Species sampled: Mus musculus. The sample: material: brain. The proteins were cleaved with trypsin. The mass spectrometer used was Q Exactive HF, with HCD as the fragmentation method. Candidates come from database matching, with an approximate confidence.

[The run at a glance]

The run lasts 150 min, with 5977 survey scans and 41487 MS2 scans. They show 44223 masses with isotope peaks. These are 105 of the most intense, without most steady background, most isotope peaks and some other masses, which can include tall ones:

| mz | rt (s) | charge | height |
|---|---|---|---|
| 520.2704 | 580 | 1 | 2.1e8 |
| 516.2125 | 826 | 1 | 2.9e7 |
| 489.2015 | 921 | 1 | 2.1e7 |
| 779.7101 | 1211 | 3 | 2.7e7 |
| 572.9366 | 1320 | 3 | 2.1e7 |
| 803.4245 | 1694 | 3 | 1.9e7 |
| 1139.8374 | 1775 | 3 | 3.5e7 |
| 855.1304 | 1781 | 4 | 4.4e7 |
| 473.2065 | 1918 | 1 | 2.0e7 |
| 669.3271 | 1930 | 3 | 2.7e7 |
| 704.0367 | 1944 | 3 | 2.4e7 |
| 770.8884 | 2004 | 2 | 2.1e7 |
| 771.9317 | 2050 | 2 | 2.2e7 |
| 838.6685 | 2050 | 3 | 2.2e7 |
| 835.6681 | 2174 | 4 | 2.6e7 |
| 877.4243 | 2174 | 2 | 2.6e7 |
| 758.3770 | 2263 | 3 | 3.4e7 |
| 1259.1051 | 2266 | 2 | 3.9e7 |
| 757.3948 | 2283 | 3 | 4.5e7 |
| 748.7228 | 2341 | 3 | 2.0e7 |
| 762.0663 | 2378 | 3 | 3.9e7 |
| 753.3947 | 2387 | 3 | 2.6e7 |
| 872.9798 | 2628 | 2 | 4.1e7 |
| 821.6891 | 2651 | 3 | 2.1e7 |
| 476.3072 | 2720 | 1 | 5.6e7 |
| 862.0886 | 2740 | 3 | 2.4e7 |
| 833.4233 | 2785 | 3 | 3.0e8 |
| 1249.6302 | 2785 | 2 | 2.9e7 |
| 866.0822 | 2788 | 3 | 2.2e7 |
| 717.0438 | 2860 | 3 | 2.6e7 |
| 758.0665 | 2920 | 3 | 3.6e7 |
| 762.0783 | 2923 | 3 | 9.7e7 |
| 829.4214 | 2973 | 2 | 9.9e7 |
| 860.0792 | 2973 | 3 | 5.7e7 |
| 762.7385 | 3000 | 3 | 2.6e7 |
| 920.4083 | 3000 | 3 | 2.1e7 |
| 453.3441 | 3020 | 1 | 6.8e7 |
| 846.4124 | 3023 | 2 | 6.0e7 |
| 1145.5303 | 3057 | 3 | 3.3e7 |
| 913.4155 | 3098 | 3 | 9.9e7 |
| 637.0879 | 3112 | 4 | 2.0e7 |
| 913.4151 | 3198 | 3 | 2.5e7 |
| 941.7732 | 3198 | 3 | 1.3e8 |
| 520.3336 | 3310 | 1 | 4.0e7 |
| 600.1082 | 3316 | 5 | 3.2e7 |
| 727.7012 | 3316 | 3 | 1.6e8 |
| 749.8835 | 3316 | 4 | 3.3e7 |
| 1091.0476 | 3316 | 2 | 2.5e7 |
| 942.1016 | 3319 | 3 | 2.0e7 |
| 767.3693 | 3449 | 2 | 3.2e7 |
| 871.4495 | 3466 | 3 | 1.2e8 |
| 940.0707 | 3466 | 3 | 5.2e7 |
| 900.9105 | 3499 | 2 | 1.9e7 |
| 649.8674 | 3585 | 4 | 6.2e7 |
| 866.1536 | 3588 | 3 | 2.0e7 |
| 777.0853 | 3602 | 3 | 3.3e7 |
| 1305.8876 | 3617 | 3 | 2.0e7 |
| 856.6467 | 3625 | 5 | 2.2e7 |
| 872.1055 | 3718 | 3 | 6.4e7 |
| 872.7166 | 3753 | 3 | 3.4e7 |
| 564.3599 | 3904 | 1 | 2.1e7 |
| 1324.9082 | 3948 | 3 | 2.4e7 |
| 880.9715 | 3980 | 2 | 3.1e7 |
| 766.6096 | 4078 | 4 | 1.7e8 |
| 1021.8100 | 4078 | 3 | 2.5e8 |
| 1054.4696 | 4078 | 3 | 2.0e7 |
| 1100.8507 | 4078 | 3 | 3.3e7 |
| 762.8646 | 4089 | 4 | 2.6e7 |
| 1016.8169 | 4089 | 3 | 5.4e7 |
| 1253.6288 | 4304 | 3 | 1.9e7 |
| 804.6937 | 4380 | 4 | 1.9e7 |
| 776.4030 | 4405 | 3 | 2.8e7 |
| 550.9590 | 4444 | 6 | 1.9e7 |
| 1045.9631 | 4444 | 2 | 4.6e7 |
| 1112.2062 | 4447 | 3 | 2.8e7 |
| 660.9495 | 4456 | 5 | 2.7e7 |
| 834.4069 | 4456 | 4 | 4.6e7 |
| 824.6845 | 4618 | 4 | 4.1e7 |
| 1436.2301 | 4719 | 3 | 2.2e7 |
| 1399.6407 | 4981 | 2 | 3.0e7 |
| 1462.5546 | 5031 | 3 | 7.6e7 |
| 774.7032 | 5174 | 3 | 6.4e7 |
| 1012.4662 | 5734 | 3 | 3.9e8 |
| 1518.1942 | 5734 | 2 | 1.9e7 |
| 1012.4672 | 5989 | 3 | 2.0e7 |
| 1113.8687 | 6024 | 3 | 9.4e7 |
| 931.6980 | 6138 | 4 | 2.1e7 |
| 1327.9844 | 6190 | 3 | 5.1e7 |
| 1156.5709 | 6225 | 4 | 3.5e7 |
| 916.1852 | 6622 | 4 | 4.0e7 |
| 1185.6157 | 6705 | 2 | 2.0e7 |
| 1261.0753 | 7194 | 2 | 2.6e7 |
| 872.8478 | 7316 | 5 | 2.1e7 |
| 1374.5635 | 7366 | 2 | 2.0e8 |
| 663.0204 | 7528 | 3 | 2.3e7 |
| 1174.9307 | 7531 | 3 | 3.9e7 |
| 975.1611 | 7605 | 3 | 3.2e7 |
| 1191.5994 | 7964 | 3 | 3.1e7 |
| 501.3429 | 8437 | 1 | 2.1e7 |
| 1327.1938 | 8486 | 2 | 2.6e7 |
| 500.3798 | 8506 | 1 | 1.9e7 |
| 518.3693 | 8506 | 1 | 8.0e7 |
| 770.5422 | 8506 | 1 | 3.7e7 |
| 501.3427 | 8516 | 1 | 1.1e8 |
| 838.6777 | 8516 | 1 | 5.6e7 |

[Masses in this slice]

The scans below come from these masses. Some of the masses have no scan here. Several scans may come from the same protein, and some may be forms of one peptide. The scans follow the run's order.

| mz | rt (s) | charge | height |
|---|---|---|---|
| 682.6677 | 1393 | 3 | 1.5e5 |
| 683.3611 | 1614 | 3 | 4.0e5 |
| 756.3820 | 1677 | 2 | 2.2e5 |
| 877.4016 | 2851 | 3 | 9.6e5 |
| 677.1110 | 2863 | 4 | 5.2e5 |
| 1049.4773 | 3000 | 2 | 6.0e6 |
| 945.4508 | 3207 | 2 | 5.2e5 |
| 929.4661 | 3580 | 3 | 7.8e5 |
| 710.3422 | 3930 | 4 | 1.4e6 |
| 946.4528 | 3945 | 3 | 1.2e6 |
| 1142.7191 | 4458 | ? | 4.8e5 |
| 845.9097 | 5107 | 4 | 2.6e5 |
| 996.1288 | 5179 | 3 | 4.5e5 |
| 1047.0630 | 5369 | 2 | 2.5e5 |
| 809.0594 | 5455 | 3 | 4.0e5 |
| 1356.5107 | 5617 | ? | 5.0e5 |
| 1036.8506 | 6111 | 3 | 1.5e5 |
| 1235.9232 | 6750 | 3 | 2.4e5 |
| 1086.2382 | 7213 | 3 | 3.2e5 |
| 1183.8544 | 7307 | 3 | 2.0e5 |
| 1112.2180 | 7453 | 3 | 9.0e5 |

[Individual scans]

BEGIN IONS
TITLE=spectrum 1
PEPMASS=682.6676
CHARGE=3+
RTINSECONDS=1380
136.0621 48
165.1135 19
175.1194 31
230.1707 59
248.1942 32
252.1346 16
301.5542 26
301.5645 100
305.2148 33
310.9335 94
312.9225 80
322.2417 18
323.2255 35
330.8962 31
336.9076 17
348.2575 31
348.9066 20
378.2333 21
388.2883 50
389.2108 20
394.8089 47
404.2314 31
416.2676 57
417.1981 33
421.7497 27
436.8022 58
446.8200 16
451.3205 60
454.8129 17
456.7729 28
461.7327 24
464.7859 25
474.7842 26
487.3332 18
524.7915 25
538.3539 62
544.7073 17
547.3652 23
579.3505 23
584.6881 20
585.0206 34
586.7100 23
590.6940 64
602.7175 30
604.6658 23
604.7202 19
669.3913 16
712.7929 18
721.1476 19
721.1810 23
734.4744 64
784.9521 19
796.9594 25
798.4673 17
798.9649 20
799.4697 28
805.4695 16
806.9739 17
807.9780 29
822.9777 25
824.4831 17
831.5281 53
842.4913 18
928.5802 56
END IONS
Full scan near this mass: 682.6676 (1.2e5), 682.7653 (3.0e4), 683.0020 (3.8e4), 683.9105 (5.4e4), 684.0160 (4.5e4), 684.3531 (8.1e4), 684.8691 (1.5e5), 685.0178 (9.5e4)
Call: (+304.21)-S(+79.97)RS(+79.97)RS(+79.97)PPPVSK(+304.21)
Est. probability: 90%
From: Serine/arginine-rich splicing factor 2 (Srsf2, Q62093)
Ion assignments:
305.2148 → tag ion
416.2676 → y5++
451.3205 → y1
538.3539 → y2
734.4744 → y4
831.5281 → y5
928.5802 → y6

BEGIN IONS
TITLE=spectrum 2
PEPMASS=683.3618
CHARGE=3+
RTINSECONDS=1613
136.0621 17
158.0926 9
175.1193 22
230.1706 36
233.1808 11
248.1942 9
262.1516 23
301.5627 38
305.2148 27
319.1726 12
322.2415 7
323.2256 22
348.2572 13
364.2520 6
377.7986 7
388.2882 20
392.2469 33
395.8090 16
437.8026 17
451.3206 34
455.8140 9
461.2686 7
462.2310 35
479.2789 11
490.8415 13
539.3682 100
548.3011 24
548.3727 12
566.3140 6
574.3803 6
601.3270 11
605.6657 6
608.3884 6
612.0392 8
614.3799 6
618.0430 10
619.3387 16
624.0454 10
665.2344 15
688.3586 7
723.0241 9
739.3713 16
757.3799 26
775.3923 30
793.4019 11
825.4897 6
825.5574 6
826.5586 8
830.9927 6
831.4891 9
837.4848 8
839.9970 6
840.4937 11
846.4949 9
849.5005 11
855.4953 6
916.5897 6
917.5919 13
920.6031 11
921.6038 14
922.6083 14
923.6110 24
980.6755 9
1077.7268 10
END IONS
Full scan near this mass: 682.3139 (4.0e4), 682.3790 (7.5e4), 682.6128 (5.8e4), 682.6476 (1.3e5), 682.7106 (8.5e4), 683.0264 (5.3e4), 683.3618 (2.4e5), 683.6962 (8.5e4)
Call: (+304.21)-SSSAS(+79.97)S(+79.97)PPK(+304.21)K(+304.21)
Est. probability: 75%
Other candidates: (+304.21)-SSS(+79.97)ASS(+79.97)PPK(+304.21)K(+304.21), probability 20%
The fragments leave the site open.
From: Methyl-CpG-binding protein 2 (Mecp2, Q9Z2D6)
Ion assignments for the leading candidate:
305.2148 → tag ion
364.2520 → a1
392.2469 → b1
451.3206 → y1
461.2686 → b2-H2O
479.2789 → b2
490.8415 → y3++
539.3682 → y4++
548.3011 → b3-H2O
566.3140 → b3
619.3387 → b4-H2O
980.6755 → y3
1077.7268 → y4

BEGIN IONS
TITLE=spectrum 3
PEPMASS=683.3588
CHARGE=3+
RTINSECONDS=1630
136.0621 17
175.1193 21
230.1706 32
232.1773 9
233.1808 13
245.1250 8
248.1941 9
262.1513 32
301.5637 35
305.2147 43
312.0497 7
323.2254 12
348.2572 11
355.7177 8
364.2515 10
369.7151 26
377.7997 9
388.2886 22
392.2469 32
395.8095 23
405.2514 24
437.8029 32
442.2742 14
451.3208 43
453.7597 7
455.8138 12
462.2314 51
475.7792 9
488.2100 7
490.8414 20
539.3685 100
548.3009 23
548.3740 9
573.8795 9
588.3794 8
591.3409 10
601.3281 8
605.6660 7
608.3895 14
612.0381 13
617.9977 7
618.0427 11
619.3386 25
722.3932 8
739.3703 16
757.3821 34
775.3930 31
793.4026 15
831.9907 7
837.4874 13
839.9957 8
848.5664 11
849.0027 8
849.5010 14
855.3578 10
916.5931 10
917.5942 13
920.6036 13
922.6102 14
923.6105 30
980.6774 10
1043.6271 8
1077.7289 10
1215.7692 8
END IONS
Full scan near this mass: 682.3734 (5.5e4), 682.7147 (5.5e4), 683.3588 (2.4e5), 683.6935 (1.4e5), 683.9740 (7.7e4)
Call: (+304.21)-SSS(+79.97)ASS(+79.97)PPK(+304.21)K(+304.21)
Est. probability: 50%
Other candidates: (+304.21)-SS(+79.97)SASS(+79.97)PPK(+304.21)K(+304.21), probability 30%; (+304.21)-SSSAS(+79.97)S(+79.97)PPK(+304.21)K(+304.21), probability 15%
The fragments leave the site open.
From: Methyl-CpG-binding protein 2 (Mecp2, Q9Z2D6)
Ion assignments for the leading candidate:
305.2147 → tag ion
364.2515 → a1
392.2469 → b1
451.3208 → y1
490.8414 → y3++
539.3685 → y4++
548.3009 → b3-H3PO4
573.8795 → y5-H3PO4++
619.3386 → b4-H3PO4
980.6774 → y3
1077.7289 → y4

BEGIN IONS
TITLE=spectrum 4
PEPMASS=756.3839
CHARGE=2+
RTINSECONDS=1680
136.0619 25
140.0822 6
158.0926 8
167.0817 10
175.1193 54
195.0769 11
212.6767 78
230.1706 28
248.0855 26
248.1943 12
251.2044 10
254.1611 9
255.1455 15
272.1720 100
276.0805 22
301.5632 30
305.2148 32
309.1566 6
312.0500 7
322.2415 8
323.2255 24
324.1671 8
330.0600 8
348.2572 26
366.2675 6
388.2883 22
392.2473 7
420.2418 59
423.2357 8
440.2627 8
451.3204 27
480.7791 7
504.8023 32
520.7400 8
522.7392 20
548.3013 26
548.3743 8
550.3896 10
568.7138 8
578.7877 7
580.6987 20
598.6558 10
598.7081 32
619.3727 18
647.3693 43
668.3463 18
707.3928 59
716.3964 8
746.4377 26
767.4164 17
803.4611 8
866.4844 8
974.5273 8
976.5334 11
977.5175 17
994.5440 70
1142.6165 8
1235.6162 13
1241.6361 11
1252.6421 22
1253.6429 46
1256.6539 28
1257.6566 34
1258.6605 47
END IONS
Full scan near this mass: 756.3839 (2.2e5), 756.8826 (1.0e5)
Call: (+304.21)-DQVVGGNVS(+79.97)PR
Est. probability: 99%
From: Zinc finger protein 318 (Znf318, Q99PP2)
Ion assignments:
158.0926 → y1-NH3
175.1193 → y1
254.1611 → y2-H2O
255.1455 → y2-NH3
272.1720 → y2
305.2148 → tag ion
392.2473 → a1
420.2418 → b1
440.2627 → y4-H3PO4
548.3013 → b2
619.3727 → a3
647.3693 → b3
668.3463 → y7-H3PO4
707.3928 → parent-H3PO4++
746.4377 → b4
767.4164 → y8-H3PO4
803.4611 → b5
866.4844 → y9-H3PO4
974.5273 → b7
994.5440 → y10-H3PO4
1142.6165 → b9-H3PO4

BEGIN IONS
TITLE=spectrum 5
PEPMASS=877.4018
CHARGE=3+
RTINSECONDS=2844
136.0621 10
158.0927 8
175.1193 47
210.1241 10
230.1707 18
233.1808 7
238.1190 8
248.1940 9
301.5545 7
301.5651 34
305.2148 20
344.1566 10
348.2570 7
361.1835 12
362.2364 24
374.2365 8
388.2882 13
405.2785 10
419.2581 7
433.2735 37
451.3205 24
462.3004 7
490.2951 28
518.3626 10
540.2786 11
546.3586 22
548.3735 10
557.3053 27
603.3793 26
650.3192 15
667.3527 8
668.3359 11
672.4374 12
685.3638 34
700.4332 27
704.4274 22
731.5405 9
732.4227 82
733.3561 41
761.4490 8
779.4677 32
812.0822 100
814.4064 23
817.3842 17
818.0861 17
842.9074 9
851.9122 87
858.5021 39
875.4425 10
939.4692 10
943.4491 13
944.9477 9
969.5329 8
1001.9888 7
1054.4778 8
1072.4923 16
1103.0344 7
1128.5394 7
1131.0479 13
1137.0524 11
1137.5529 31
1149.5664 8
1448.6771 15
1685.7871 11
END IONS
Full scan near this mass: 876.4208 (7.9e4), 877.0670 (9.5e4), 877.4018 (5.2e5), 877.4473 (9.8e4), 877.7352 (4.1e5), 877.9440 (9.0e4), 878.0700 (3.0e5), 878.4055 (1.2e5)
Call: (+304.21)-GALGEPS(+79.97)APS(+79.97)AREEEQPVGER
Est. probability: 99%
From: Centriole, cilia and spindle-associated protein (Ccsap, Q8QZT2)
Ion assignments:
158.0927 → y1-NH3
175.1193 → y1
305.2148 → tag ion
344.1566 → y3-NH3
361.1835 → y3
362.2364 → b1
405.2785 → a2
433.2735 → b2
518.3626 → a3
540.2786 → y5-NH3
546.3586 → b3
557.3053 → y5
603.3793 → b4
650.3192 → y11++
667.3527 → y6-H2O
668.3359 → y6-NH3
685.3638 → y6
704.4274 → a5
732.4227 → b5
733.3561 → y13-H3PO4++
814.4064 → y7
943.4491 → y8
969.5329 → b8-H3PO4
1054.4778 → y9-H2O
1072.4923 → y9

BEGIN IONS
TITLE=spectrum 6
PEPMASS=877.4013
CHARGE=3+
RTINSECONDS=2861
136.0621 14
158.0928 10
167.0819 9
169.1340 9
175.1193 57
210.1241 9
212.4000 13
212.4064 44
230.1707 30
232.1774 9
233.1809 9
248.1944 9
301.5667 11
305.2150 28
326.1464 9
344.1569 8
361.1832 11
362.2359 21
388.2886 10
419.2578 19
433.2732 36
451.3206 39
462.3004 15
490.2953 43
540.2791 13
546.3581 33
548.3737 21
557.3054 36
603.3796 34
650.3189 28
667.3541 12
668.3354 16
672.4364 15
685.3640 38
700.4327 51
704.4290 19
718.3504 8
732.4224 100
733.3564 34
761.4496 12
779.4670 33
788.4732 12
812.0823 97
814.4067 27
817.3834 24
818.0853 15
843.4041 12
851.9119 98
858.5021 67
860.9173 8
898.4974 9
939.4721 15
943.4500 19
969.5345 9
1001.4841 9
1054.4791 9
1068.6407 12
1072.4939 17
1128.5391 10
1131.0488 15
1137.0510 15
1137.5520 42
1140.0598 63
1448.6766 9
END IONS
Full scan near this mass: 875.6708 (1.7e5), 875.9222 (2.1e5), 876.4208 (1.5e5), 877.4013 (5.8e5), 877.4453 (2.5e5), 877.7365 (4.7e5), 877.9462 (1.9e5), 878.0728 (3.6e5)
The same precursor as scan 5 and at about the same time. Recurring here: that scan's y1, y3, y5, y6, y7, y8, y9 and y11++.
Call: (+304.21)-GALGEPS(+79.97)APS(+79.97)AREEEQPVGER
Est. probability: 99%
From: Centriole, cilia and spindle-associated protein (Ccsap, Q8QZT2)
Ion assignments:
158.0928 → y1-NH3
175.1193 → y1
305.2150 → tag ion
344.1569 → y3-NH3
361.1832 → y3
362.2359 → b1
433.2732 → b2
540.2791 → y5-NH3
546.3581 → b3
557.3054 → y5
603.3796 → b4
650.3189 → y11++
667.3541 → y6-H2O
668.3354 → y6-NH3
685.3640 → y6
704.4290 → a5
732.4224 → b5
733.3564 → y13-H3PO4++
814.4067 → y7
898.4974 → b7-H3PO4
943.4500 → y8
969.5345 → b8-H3PO4
1054.4791 → y9-H2O
1072.4939 → y9

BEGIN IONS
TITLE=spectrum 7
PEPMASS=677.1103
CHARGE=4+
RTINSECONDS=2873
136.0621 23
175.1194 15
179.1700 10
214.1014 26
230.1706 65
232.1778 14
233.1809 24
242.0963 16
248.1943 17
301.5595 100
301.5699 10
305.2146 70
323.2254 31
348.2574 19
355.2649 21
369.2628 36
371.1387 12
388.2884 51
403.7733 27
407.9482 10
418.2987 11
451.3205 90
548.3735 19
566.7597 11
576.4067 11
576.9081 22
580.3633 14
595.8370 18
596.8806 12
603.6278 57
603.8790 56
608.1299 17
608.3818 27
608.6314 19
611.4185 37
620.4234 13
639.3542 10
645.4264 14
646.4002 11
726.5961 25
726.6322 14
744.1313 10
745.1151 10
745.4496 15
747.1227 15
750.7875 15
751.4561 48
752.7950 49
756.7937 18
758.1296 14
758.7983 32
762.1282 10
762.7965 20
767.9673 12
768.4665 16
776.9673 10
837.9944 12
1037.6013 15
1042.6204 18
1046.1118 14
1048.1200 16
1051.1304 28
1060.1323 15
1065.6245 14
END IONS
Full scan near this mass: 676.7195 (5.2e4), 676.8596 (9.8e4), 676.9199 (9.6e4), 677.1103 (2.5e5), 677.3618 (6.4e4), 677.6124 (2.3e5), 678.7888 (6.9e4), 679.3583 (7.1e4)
Call: no reliable match

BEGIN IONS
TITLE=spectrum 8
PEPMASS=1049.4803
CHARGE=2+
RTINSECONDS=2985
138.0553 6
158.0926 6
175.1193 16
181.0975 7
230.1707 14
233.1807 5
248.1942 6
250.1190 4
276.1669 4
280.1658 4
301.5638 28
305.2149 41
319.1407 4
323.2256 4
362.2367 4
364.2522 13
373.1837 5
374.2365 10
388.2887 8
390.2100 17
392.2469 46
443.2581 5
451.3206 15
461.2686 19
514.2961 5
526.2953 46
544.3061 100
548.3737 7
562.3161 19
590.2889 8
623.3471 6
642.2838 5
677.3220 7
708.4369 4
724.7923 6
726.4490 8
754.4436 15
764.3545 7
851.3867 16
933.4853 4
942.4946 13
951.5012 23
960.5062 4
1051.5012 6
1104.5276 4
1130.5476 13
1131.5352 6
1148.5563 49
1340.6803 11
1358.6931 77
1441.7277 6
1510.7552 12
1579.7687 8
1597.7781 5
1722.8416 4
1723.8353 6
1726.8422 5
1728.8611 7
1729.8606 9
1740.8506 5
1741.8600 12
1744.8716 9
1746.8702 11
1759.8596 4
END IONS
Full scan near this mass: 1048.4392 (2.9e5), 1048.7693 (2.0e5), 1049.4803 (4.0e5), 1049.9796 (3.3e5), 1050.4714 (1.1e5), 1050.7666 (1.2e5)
Call: (+304.21)-SS(+79.97)T(+79.97)PLPTVSSSAENTR
Est. probability: 85%
Other candidates: (+304.21)-S(+79.97)ST(+79.97)PLPTVSSSAENTR, probability 15%
The fragments leave the site open.
From: Lamina-associated polypeptide 2, isoforms beta/delta/epsilon/gamma (Tmpo, Q61029)
Ion assignments for the leading candidate:
158.0926 → y1-NH3
175.1193 → y1
276.1669 → y2
305.2149 → tag ion
364.2522 → a1
373.1837 → y3-NH3
390.2100 → y3
392.2469 → b1
461.2686 → b2-H3PO4
590.2889 → y5
642.2838 → b3-H3PO4
677.3220 → y6
764.3545 → y7
851.3867 → y8
1051.5012 → y10
1130.5476 → y11-H2O
1131.5352 → y11-NH3
1148.5563 → y11
1340.6803 → y13-H2O
1358.6931 → y13
1441.7277 → y14-H3PO4

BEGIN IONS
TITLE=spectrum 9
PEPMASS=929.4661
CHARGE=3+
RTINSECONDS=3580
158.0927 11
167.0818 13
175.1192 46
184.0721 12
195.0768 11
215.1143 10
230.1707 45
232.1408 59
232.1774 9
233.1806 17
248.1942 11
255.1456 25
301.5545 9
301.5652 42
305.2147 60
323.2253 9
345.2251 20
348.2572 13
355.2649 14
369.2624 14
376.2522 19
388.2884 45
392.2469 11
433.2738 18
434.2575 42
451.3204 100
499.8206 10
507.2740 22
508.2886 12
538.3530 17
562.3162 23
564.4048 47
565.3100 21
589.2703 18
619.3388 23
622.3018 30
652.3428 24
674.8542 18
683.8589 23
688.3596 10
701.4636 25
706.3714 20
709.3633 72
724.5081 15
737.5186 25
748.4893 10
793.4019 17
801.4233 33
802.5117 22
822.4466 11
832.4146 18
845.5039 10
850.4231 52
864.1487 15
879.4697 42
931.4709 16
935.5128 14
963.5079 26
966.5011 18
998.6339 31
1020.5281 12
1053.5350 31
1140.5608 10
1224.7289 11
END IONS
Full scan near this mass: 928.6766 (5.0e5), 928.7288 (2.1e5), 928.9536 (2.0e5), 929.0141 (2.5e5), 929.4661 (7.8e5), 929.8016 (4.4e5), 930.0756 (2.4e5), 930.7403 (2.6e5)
Call: (+304.21)-SDDS(+79.97)K(+304.21)SSS(+79.97)PEPVTHLK(+304.21)
Est. probability: 50%
Other candidates: (+304.21)-SDDS(+79.97)K(+304.21)SS(+79.97)SPEPVTHLK(+304.21), probability 25%; (+304.21)-SDDS(+79.97)K(+304.21)S(+79.97)SSPEPVTHLK(+304.21), probability 15%
The fragments leave the site open.
From: Rho GTPase-activating protein 1 (Arhgap1, Q5FWK3)
Ion assignments for the leading candidate:
305.2147 → tag ion
392.2469 → b1
451.3204 → y1
499.8206 → y6++
507.2740 → b2
562.3162 → b5-H3PO4++
564.4048 → y2
622.3018 → b3
701.4636 → y3
802.5117 → y4
998.6339 → y6
1140.5608 → y14++
1224.7289 → y8

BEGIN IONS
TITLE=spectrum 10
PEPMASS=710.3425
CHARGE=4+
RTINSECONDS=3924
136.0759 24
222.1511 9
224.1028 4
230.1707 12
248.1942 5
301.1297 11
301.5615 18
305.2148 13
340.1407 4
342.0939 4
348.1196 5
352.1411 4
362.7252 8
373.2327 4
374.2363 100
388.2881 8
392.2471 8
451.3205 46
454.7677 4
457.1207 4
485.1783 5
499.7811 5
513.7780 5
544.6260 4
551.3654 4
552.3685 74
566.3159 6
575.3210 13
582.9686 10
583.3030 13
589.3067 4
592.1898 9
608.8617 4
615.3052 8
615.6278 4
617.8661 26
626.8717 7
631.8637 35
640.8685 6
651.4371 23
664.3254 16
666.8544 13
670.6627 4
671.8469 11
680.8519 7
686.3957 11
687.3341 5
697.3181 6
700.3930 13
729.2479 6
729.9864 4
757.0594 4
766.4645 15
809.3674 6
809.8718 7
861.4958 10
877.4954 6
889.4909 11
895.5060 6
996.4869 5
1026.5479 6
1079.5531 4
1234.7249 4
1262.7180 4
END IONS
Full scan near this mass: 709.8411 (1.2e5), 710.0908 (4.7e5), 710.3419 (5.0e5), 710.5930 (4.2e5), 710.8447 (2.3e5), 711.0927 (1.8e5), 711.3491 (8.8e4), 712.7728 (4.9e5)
Call: (+304.21)-S(+79.97)PPRPSPGSLHYS(+79.97)DEDVTK(+304.21) at M+1
Est. probability: 75%
Other candidates: (+304.21)-S(+79.97)PPRPSPGSLHY(+79.97)SDEDVTK(+304.21) at M+1, probability 10%; (+304.21)-SPPRPS(+79.97)PGSLHYS(+79.97)DEDVTK(+304.21) at M+1, probability 10%
The fragments leave the site open.
From: Protein sidekick-2 (Sdk2, Q6V4S5)
Ion assignments for the leading candidate:
136.0759 → Imm-Y
301.1297 → internal-HY
305.2148 → tag ion
362.7252 → b4-H3PO4++
451.3205 → y1
454.7677 → b6-H3PO4++
552.3685 → y2
575.3210 → b9-H3PO4++
615.3052 → b9-H2O++
631.8637 → b10-H3PO4++
651.4371 → y3
671.8469 → b10-H2O++
680.8519 → b10++
700.3930 → b11-H3PO4++
766.4645 → y4
877.4954 → y5-H2O
895.5060 → y5
1079.5531 → y7-H3PO4
1262.7180 → b10-H3PO4

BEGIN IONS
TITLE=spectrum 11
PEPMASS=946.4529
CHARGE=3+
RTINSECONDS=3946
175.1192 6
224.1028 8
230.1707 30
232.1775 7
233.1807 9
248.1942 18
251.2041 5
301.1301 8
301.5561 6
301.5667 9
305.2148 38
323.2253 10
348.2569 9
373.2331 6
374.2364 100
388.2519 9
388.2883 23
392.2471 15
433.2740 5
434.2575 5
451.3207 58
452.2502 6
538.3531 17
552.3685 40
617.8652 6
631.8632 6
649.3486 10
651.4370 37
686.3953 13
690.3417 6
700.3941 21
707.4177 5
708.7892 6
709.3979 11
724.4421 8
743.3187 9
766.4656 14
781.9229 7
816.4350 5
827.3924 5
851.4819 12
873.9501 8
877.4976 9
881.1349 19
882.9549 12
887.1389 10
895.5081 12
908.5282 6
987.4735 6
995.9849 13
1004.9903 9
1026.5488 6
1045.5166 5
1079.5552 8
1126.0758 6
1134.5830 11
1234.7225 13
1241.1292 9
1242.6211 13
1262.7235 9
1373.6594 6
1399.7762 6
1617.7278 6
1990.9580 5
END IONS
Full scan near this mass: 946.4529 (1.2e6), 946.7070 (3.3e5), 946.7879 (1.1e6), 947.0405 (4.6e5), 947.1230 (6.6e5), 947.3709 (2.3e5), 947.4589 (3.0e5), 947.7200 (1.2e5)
Call: (+304.21)-S(+79.97)PPRPSPGSLHYS(+79.97)DEDVTK(+304.21)
Est. probability: 80%
Other candidates: (+304.21)-SPPRPS(+79.97)PGSLHYS(+79.97)DEDVTK(+304.21), probability 15%
The fragments leave the site open.
From: Protein sidekick-2 (Sdk2, Q6V4S5)
Ion assignments for the leading candidate:
305.2148 → tag ion
451.3207 → y1
552.3685 → y2
631.8632 → b10-H3PO4++
651.4370 → y3
690.3417 → y9-H3PO4++
700.3941 → b11-H3PO4++
724.4421 → b4-H3PO4
766.4656 → y4
781.9229 → b12-H3PO4++
877.4976 → y5-H2O
895.5081 → y5
908.5282 → b6-H3PO4
1079.5552 → y7-H3PO4
1134.5830 → y18-H3PO4++
1242.6211 → y8-H3PO4
1262.7235 → b10-H3PO4
1399.7762 → b11-H3PO4

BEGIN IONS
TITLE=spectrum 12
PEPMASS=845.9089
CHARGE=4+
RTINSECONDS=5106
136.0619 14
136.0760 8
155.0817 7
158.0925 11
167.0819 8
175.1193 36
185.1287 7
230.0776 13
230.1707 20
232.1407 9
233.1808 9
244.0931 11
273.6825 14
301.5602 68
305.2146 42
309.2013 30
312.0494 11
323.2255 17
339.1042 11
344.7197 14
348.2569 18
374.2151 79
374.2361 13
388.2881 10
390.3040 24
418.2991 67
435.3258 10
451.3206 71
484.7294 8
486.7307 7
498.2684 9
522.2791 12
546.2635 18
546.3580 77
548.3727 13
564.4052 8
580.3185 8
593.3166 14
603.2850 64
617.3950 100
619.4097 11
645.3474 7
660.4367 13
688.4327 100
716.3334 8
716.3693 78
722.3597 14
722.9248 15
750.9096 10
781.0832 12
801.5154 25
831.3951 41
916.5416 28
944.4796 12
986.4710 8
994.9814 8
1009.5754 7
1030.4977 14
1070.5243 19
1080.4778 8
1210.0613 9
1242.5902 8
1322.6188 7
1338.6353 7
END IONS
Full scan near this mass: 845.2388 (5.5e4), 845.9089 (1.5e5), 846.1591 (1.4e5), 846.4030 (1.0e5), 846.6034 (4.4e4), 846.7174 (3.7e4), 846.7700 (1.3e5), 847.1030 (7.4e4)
Call: (+304.21)-LQAALDNEAGGRPAM(+15.99)EPGNGS(+79.97)LDLGGDAAGR
Est. probability: 90%
From: Heterogeneous nuclear ribonucleoprotein U (Hnrnpu, Q8VEK3)
Ion assignments:
155.0817 → internal-PG
158.0925 → y1-NH3
175.1193 → y1
185.1287 → internal-AL
230.0776 → internal-DN
232.1407 → y2
244.0931 → internal-NE
305.2146 → tag ion
374.2151 → y4
390.3040 → a1
418.2991 → b1
546.2635 → y6
546.3580 → b2
603.2850 → y7
617.3950 → b3
660.4367 → a4
688.4327 → b4
716.3693 → y8
750.9096 → b12++
801.5154 → b5
831.3951 → y9
916.5416 → b6
944.4796 → y10
1070.5243 → y12-H3PO4
1210.0613 → b21-H2O++
1338.6353 → y15-H3PO4

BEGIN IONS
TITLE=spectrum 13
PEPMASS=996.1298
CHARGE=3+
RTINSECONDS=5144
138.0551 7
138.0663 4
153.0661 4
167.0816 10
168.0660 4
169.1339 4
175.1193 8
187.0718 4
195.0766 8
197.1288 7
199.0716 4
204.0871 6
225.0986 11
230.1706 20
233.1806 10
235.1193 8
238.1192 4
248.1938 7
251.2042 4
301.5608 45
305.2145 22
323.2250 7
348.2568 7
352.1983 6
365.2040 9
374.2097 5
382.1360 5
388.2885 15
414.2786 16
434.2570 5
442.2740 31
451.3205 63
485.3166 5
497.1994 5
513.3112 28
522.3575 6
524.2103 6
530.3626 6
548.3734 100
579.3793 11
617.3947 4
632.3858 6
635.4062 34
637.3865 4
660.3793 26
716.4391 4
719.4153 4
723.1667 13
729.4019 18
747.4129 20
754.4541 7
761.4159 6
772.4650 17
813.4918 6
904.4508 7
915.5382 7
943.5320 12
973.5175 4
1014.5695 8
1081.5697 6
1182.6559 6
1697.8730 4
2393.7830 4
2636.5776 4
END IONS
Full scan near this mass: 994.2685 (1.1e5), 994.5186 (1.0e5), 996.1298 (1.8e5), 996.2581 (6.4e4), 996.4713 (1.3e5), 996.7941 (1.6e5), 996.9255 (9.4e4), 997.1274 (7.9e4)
Call: (+304.21)-HAFSPVAS(+79.97)VES(+79.97)AS(+79.97)GETLHSPK(+304.21)
Est. probability: 35%
Other candidates: (+304.21)-HAFSPVAS(+79.97)VES(+79.97)ASGET(+79.97)LHSPK(+304.21), probability 25%; (+304.21)-HAFSPVAS(+79.97)VESAS(+79.97)GET(+79.97)LHSPK(+304.21), probability 20%; (+304.21)-HAFSPVASVES(+79.97)AS(+79.97)GET(+79.97)LHSPK(+304.21), probability 15%
The fragments leave the site open.
From: Alpha-2-HS-glycoprotein (Ahsg, P29699)
Ion assignments for the leading candidate:
169.1339 → internal-PV-CO
187.0718 → internal-GE
197.1288 → internal-PV
225.0986 → internal-HS
305.2145 → tag ion
352.1983 → internal-TLH
365.2040 → b4-H2O++
374.2097 → b4++
414.2786 → a1
442.2740 → b1
451.3205 → y1
485.3166 → a2
513.3112 → b2
530.3626 → y2-H2O
548.3734 → y2
617.3947 → y3-H2O
632.3858 → a3
635.4062 → y3
660.3793 → b3
719.4153 → a4
729.4019 → b4-H2O
747.4129 → b4
754.4541 → y4-H2O
772.4650 → y4
915.5382 → a6
943.5320 → b6
1014.5695 → b7
1182.6559 → b9-H3PO4

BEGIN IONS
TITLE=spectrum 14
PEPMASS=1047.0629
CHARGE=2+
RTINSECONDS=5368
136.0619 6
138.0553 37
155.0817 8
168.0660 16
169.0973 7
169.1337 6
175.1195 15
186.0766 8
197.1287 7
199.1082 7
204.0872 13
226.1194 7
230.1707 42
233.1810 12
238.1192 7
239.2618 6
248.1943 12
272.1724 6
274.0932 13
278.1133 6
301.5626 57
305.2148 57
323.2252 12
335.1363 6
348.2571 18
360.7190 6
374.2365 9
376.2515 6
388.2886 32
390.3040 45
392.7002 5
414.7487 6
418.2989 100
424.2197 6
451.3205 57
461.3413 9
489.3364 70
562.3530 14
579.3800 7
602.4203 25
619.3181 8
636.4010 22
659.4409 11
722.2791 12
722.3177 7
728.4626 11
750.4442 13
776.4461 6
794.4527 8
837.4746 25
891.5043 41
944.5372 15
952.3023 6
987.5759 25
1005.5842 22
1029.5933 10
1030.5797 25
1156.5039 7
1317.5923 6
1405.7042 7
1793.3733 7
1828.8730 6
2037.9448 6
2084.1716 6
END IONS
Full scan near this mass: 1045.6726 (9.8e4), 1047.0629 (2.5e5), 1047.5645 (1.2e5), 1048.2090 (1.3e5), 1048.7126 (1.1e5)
Call: (+304.21)-LALGS(+79.97)TDTLSNGQK(+304.21)
Est. probability: 65%
Other candidates: (+304.21)-LALGST(+79.97)DTLSNGQK(+304.21), probability 25%; (+304.21)-LALGSTDT(+79.97)LSNGQK(+304.21), probability 5%
The fragments leave the site open.
From: PH and SEC7 domain-containing protein 1 (Psd, Q5DTT2)
Ion assignments for the leading candidate:
305.2148 → tag ion
390.3040 → a1
418.2989 → b1
451.3205 → y1
461.3413 → a2
489.3364 → b2
562.3530 → y2-NH3
579.3800 → y2
602.4203 → b3
636.4010 → y3
659.4409 → b4
728.4626 → b5-H3PO4
750.4442 → y4
837.4746 → y5
944.5372 → b7-H3PO4

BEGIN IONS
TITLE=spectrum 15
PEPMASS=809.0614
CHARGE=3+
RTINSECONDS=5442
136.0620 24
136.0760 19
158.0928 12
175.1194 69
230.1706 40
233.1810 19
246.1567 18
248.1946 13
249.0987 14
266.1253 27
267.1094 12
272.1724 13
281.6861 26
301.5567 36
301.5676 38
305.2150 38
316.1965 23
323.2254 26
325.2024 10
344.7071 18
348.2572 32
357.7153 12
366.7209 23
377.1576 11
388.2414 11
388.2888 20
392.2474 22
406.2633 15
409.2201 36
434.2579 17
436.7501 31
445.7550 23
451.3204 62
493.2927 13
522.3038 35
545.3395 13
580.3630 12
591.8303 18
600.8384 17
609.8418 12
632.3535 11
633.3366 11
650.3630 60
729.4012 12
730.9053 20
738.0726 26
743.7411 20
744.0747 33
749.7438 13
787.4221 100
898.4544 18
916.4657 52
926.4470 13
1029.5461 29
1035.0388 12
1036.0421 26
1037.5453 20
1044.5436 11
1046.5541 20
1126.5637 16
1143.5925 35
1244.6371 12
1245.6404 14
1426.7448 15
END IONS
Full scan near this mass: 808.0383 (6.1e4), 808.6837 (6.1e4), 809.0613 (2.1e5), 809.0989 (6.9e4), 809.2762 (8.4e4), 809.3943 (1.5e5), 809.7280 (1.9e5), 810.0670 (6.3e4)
Call: (+304.21)-TRS(+79.97)TASLT(+79.97)NLEHQIYAR
Est. probability: 45%
Other candidates: (+304.21)-TRS(+79.97)TAS(+79.97)LTNLEHQIYAR, probability 20%; (+304.21)-TRST(+79.97)ASLT(+79.97)NLEHQIYAR, probability 20%; (+304.21)-TRST(+79.97)AS(+79.97)LTNLEHQIYAR, probability 10%
The fragments leave the site open.
From: Vacuolar protein sorting 13D (Vps13d, B1ART2)
Ion assignments for the leading candidate:
136.0760 → Imm-Y
158.0928 → y1-NH3
175.1194 → y1
246.1567 → y2
249.0987 → internal-EH-H2O
266.1253 → internal-HQ
267.1094 → internal-EH
281.6861 → b2++
305.2150 → tag ion
316.1965 → b3-H3PO4++
366.7209 → b4-H3PO4++
406.2633 → b1
409.2201 → y3
445.7550 → b6-H3PO4++
522.3038 → y4
545.3395 → b2-NH3
633.3366 → y5-NH3
650.3630 → y5
787.4221 → y6
898.4544 → y7-H2O
916.4657 → y7
1029.5461 → y8
1126.5637 → y9-NH3
1143.5925 → y9
1426.7448 → y12-H3PO4

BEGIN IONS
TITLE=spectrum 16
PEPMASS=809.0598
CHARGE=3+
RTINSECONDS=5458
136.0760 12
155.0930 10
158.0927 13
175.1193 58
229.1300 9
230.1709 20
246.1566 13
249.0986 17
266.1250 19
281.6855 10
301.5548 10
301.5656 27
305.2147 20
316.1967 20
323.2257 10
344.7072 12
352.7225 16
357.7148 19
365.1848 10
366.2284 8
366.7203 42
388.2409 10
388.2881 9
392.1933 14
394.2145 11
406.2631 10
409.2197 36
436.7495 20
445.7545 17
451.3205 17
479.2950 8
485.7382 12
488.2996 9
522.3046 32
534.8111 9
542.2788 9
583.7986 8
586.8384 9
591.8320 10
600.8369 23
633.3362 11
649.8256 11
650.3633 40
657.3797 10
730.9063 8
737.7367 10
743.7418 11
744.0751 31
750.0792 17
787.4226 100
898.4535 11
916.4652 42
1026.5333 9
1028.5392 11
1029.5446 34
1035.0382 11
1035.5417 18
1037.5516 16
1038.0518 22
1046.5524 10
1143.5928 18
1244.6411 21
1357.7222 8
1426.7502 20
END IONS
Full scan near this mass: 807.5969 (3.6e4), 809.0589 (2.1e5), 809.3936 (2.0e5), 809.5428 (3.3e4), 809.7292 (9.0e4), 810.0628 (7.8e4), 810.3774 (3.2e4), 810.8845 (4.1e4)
Call: (+304.21)-TRS(+79.97)TAS(+79.97)LTNLEHQIYAR
Est. probability: 90%
Other candidates: (+304.21)-TRST(+79.97)AS(+79.97)LTNLEHQIYAR, probability 5%
The fragments leave the site open.
From: Vacuolar protein sorting 13D (Vps13d, B1ART2)
Ion assignments for the leading candidate:
136.0760 → Imm-Y
158.0927 → y1-NH3
175.1193 → y1
229.1300 → y2-NH3
246.1566 → y2
266.1250 → internal-HQ
281.6855 → b2++
305.2147 → tag ion
316.1967 → b3-H3PO4++
365.1848 → b3++
366.7203 → b4-H3PO4++
392.1933 → y3-NH3
394.2145 → y6++
406.2631 → b1
409.2197 → y3
485.7382 → b6-H3PO4++
522.3046 → y4
542.2788 → b7-H3PO4++
633.3362 → y5-NH3
649.8256 → b9-H3PO4++
650.3633 → y5
787.4226 → y6
898.4535 → y7-H2O
916.4652 → y7
1029.5446 → y8
1143.5928 → y9
1244.6411 → y10
1357.7222 → y11
1426.7502 → y12-H3PO4

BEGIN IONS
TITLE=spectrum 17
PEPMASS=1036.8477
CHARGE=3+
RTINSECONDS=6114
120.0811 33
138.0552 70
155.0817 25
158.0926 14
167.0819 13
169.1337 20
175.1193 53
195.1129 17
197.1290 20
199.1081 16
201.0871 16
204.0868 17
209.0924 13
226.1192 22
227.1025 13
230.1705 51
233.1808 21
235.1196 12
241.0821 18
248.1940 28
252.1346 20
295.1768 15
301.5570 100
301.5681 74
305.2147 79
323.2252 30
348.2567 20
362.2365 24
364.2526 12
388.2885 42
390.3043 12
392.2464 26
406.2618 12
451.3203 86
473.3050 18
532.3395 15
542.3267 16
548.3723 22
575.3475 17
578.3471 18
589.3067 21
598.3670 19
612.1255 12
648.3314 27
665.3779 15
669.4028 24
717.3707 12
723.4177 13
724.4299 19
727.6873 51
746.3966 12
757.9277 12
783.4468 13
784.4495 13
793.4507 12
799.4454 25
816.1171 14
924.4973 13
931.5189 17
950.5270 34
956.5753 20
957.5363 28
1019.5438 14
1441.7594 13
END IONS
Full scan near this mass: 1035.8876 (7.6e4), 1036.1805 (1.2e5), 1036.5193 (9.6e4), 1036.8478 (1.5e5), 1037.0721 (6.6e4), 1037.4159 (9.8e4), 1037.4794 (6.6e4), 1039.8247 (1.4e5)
Call: (+304.21)-SSVSSGSWK(+304.21)T(+79.97)PPTS(+79.97)PESWK(+304.21) at M+1
Est. probability: 60%
Other candidates: (+304.21)-SSVSS(+79.97)GSWK(+304.21)TPPTS(+79.97)PESWK(+304.21) at M+1, probability 5%; something else, probability 35%
The fragments leave the site open.
From: Chromosome alignment-maintaining phosphoprotein 1 (Champ1, Q8K327), if the peptide is right
Ion assignments for the leading candidate:
305.2147 → tag ion
364.2526 → a1
392.2464 → b1
451.3203 → y1
578.3471 → b3
665.3779 → b4
724.4299 → y3
757.9277 → b9++
799.4454 → b10-H3PO4++
950.5270 → y5
1019.5438 → y6-H3PO4

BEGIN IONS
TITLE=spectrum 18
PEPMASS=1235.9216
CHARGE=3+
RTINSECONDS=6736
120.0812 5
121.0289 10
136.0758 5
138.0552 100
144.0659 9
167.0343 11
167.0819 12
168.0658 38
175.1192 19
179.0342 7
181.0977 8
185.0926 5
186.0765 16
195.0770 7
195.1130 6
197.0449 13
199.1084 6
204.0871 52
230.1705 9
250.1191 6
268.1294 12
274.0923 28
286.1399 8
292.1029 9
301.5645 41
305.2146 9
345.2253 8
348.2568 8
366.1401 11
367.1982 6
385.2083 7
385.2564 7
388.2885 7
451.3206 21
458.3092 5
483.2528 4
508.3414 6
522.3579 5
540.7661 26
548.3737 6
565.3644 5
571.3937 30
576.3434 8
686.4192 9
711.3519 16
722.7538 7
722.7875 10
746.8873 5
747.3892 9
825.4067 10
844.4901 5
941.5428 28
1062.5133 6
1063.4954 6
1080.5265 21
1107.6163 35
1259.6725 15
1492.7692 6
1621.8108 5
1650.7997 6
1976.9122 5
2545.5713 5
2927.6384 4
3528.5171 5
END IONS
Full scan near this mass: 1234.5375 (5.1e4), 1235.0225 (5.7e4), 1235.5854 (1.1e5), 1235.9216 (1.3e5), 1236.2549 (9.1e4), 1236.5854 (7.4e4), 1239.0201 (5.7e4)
Call: (+304.21)-RDTSSNDINGGVEPTPSTVST(+79.97)PS(+79.97)PSADLLGLR at M+1
Est. probability: 45%
Other candidates: (+304.21)-RDTSSNDINGGVEPT(+79.97)PSTVSTPS(+79.97)PSADLLGLR at M+1, probability 10%; (+304.21)-RDTSSNDINGGVEPTPS(+79.97)TVSTPS(+79.97)PSADLLGLR at M+1, probability 10%; (+304.21)-RDTSSNDINGGVEPTPSTVS(+79.97)TPS(+79.97)PSADLLGLR at M+1, probability 10%; something else, probability 25%
The fragments leave the site open.
From: AP-2 complex subunit alpha-1 (Ap2a1, P17426), if the peptide is right
Ion assignments for the leading candidate:
175.1192 → y1
268.1294 → internal-GVE-H2O
286.1399 → internal-GVE
305.2146 → tag ion
345.2253 → y3
385.2083 → internal-PSTV
458.3092 → y4
483.2528 → b6++
540.7661 → b7++
571.3937 → y5
576.3434 → b2
686.4192 → y6
711.3519 → b11++
825.4067 → b13++
844.4901 → y8
941.5428 → y9
1062.5133 → b7-H2O
1063.4954 → b7-NH3
1080.5265 → b7
1107.6163 → y11-H3PO4

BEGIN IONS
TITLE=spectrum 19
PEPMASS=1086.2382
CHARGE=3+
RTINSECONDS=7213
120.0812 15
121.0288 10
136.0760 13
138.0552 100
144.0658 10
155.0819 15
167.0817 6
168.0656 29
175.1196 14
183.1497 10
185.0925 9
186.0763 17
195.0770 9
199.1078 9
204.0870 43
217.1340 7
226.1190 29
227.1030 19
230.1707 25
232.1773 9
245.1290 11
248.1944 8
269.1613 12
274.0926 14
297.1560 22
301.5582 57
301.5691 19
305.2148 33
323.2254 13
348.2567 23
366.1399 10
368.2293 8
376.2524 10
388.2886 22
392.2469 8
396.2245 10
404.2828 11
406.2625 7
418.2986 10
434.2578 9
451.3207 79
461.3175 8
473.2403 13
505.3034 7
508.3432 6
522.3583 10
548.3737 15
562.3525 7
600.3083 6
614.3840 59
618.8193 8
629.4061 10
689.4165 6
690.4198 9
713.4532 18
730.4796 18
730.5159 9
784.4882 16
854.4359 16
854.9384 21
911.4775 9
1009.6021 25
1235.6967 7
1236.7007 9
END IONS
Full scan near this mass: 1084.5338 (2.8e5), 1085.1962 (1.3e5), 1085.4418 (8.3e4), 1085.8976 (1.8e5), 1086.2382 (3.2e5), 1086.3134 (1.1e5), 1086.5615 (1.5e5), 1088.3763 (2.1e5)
Call: (+304.21)-RVSGGSGSSSS(+79.97)PFLDLTPEPGAAVYK(+304.21) at M+2
Est. probability: 45%
Other candidates: (+304.21)-RVSGGSGSSS(+79.97)SPFLDLTPEPGAAVYK(+304.21) at M+2, probability 15%; (+304.21)-RVSGGSGSS(+79.97)SSPFLDLTPEPGAAVYK(+304.21) at M+2, probability 10%; (+304.21)-RVSGGSGS(+79.97)SSSPFLDLTPEPGAAVYK(+304.21) at M+2, probability 10%; something else, probability 20%
The fragments leave the site open.
From: PH and SEC7 domain-containing protein 1 (Psd, Q5DTT2), if the peptide is right
Ion assignments for the leading candidate:
120.0812 → Imm-F
136.0760 → Imm-Y
226.1190 → internal-PGA
297.1560 → internal-PGAA
305.2148 → tag ion
396.2245 → internal-PGAAV
451.3207 → y1
461.3175 → b1
473.2403 → internal-PFLD
505.3034 → y7++
614.3840 → y2
629.4061 → b3-H2O
713.4532 → y3
784.4882 → y4
854.4359 → b15-H3PO4++
854.9384 → b15-H3PO4++ M+1
1009.6021 → y7
1235.6967 → y9
1236.7007 → y9 M+1

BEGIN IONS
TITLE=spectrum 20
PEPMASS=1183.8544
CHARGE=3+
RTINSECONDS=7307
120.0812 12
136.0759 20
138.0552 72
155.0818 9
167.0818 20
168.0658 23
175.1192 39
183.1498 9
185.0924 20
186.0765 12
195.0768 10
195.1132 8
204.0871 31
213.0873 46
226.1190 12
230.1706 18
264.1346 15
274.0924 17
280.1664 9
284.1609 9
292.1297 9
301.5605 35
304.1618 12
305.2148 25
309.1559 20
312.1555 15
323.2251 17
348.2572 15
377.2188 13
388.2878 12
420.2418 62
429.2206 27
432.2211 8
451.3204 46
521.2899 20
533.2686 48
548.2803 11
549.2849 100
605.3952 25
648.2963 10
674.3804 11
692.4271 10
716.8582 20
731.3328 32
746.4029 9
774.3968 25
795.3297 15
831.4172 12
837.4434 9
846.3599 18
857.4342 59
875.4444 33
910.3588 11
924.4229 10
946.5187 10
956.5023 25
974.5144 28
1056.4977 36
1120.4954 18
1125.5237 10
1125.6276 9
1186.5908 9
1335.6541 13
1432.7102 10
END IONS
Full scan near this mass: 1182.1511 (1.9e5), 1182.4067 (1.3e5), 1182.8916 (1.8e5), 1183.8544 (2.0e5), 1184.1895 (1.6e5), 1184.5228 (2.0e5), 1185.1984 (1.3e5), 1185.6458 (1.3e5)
Call: (+304.21)-DEPQTVPDVPSFGDS(+79.97)PPLS(+79.97)PIDM(+15.99)DTQER
Est. probability: 60%
Other candidates: (+304.21)-DEPQTVPDVPS(+79.97)FGDSPPLS(+79.97)PIDM(+15.99)DTQER, probability 25%; (+304.21)-DEPQTVPDVPS(+79.97)FGDS(+79.97)PPLSPIDM(+15.99)DTQER, probability 10%
The fragments leave the site open.
From: Transcription factor JunD (Jund, P15066)
Ion assignments for the leading candidate:
120.0812 → Imm-F
175.1192 → y1
284.1609 → internal-VPS
292.1297 → internal-SFG
304.1618 → y2
305.2148 → tag ion
312.1555 → internal-VPD
420.2418 → b1
432.2211 → y3
521.2899 → a2
533.2686 → y4
549.2849 → b2
648.2963 → y5
731.3328 → y6-CH4SO
746.4029 → a4
774.3968 → b4
795.3297 → y6
846.3599 → y7-CH4SO
857.4342 → b5-H2O
875.4444 → b5
910.3588 → y7
946.5187 → a6
956.5023 → b6-H2O
974.5144 → b6
1056.4977 → y9-CH4SO
1120.4954 → y9
1186.5908 → b8

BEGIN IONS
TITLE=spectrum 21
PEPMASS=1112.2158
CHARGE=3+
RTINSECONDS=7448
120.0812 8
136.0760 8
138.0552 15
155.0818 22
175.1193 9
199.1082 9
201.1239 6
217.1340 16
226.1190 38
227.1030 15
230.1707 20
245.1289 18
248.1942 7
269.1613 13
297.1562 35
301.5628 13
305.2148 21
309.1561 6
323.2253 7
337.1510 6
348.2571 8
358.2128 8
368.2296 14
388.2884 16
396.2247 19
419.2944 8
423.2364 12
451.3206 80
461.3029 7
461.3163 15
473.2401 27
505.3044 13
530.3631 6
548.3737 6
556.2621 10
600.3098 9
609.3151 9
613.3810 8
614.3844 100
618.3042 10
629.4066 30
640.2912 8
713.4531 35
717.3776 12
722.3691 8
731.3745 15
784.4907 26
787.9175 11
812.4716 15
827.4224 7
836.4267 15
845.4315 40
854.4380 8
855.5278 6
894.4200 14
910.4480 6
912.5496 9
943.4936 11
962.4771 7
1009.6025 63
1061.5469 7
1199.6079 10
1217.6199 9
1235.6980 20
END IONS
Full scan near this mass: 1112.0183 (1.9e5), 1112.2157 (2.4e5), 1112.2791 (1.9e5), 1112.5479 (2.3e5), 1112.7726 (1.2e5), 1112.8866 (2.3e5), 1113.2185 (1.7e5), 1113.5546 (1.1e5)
Call: (+304.21)-RVS(+79.97)GGSGSSSS(+79.97)PFLDLTPEPGAAVYK(+304.21)
Est. probability: 20%
Other candidates: (+304.21)-RVSGGS(+79.97)GSSSS(+79.97)PFLDLTPEPGAAVYK(+304.21), probability 10%; (+304.21)-RVS(+79.97)GGS(+79.97)GSSSSPFLDLTPEPGAAVYK(+304.21), probability 5%; (+304.21)-RVSGGSGSSS(+79.97)S(+79.97)PFLDLTPEPGAAVYK(+304.21), probability 5%; something else, probability 60%
The fragments leave the site open.
From: PH and SEC7 domain-containing protein 1 (Psd, Q5DTT2), if the peptide is right
Ion assignments for the leading candidate:
120.0812 → Imm-F
136.0760 → Imm-Y
155.0818 → internal-PG
199.1082 → internal-TP
217.1340 → internal-PF-CO
226.1190 → internal-PGA
227.1030 → internal-PE
245.1289 → internal-PF
297.1562 → internal-PGAA
305.2148 → tag ion
358.2128 → internal-PFL
396.2247 → internal-PGAAV
451.3206 → y1
461.3163 → b1
473.2401 → internal-PFLD
505.3044 → y7++
614.3844 → y2
629.4066 → b3-H3PO4
713.4531 → y3
784.4907 → y4
855.5278 → y5
894.4200 → b15-H3PO4++
910.4480 → b6-H2O
912.5496 → y6
1009.6025 → y7
1235.6980 → y9

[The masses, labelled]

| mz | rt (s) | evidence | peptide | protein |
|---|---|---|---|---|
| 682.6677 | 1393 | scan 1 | (+304.21)-S(+79.97)RS(+79.97)RS(+79.97)PPPVSK(+304.21) | Srsf2 |
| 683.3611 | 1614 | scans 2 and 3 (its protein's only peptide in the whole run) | (+304.21)-SSSAS(+79.97)S(+79.97)PPK(+304.21)K(+304.21) (site uncertain) | Mecp2 (rests on one peptide) |
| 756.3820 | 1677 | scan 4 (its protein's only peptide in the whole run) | (+304.21)-DQVVGGNVS(+79.97)PR | Znf318 (rests on one peptide) |
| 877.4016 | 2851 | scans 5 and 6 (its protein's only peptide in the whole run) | (+304.21)-GALGEPS(+79.97)APS(+79.97)AREEEQPVGER | Ccsap (rests on one peptide) |
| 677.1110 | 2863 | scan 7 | no label | - |
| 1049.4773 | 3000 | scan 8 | (+304.21)-SS(+79.97)T(+79.97)PLPTVSSSAENTR (site uncertain) | Tmpo |
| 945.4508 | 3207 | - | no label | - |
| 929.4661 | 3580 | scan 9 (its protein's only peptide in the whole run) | (+304.21)-SDDS(+79.97)K(+304.21)SSS(+79.97)PEPVTHLK(+304.21) (site uncertain) | Arhgap1 (rests on one peptide) |
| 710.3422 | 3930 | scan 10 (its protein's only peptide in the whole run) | (+304.21)-S(+79.97)PPRPSPGSLHYS(+79.97)DEDVTK(+304.21) at M+1 (site uncertain) | Sdk2 (rests on one peptide) |
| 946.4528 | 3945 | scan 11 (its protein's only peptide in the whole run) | (+304.21)-S(+79.97)PPRPSPGSLHYS(+79.97)DEDVTK(+304.21) (site uncertain) | Sdk2 (rests on one peptide) |
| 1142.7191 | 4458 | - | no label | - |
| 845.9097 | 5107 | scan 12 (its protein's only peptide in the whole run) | (+304.21)-LQAALDNEAGGRPAM(+15.99)EPGNGS(+79.97)LDLGGDAAGR | Hnrnpu (rests on one peptide) |
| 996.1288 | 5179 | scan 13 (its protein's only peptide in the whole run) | (+304.21)-HAFSPVAS(+79.97)VES(+79.97)AS(+79.97)GETLHSPK(+304.21) (site uncertain) | Ahsg (rests on one peptide) |
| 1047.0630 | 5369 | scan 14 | (+304.21)-LALGS(+79.97)TDTLSNGQK(+304.21) (site uncertain) | Psd |
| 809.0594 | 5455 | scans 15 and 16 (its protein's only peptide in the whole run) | (+304.21)-TRS(+79.97)TAS(+79.97)LTNLEHQIYAR (site uncertain) | Vps13d (rests on one peptide) |
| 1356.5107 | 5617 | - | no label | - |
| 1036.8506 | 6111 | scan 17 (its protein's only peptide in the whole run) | (+304.21)-SSVSSGSWK(+304.21)T(+79.97)PPTS(+79.97)PESWK(+304.21) at M+1 (uncertain) | Champ1, if the peptide is right (rests on one peptide) |
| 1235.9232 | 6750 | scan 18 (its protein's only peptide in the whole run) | (+304.21)-RDTSSNDINGGVEPTPSTVST(+79.97)PS(+79.97)PSADLLGLR at M+1 (only a guess) | Ap2a1, if the peptide is right (rests on one peptide) |
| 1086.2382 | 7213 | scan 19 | (+304.21)-RVSGGSGSSSS(+79.97)PFLDLTPEPGAAVYK(+304.21) at M+2 (only a guess) | Psd, if the peptide is right |
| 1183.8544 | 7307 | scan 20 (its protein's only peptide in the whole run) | (+304.21)-DEPQTVPDVPSFGDS(+79.97)PPLS(+79.97)PIDM(+15.99)DTQER (site uncertain) | Jund (rests on one peptide) |
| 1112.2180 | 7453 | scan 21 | (+304.21)-RVS(+79.97)GGSGSSSS(+79.97)PFLDLTPEPGAAVYK(+304.21) (only a guess) | Psd, if the peptide is right |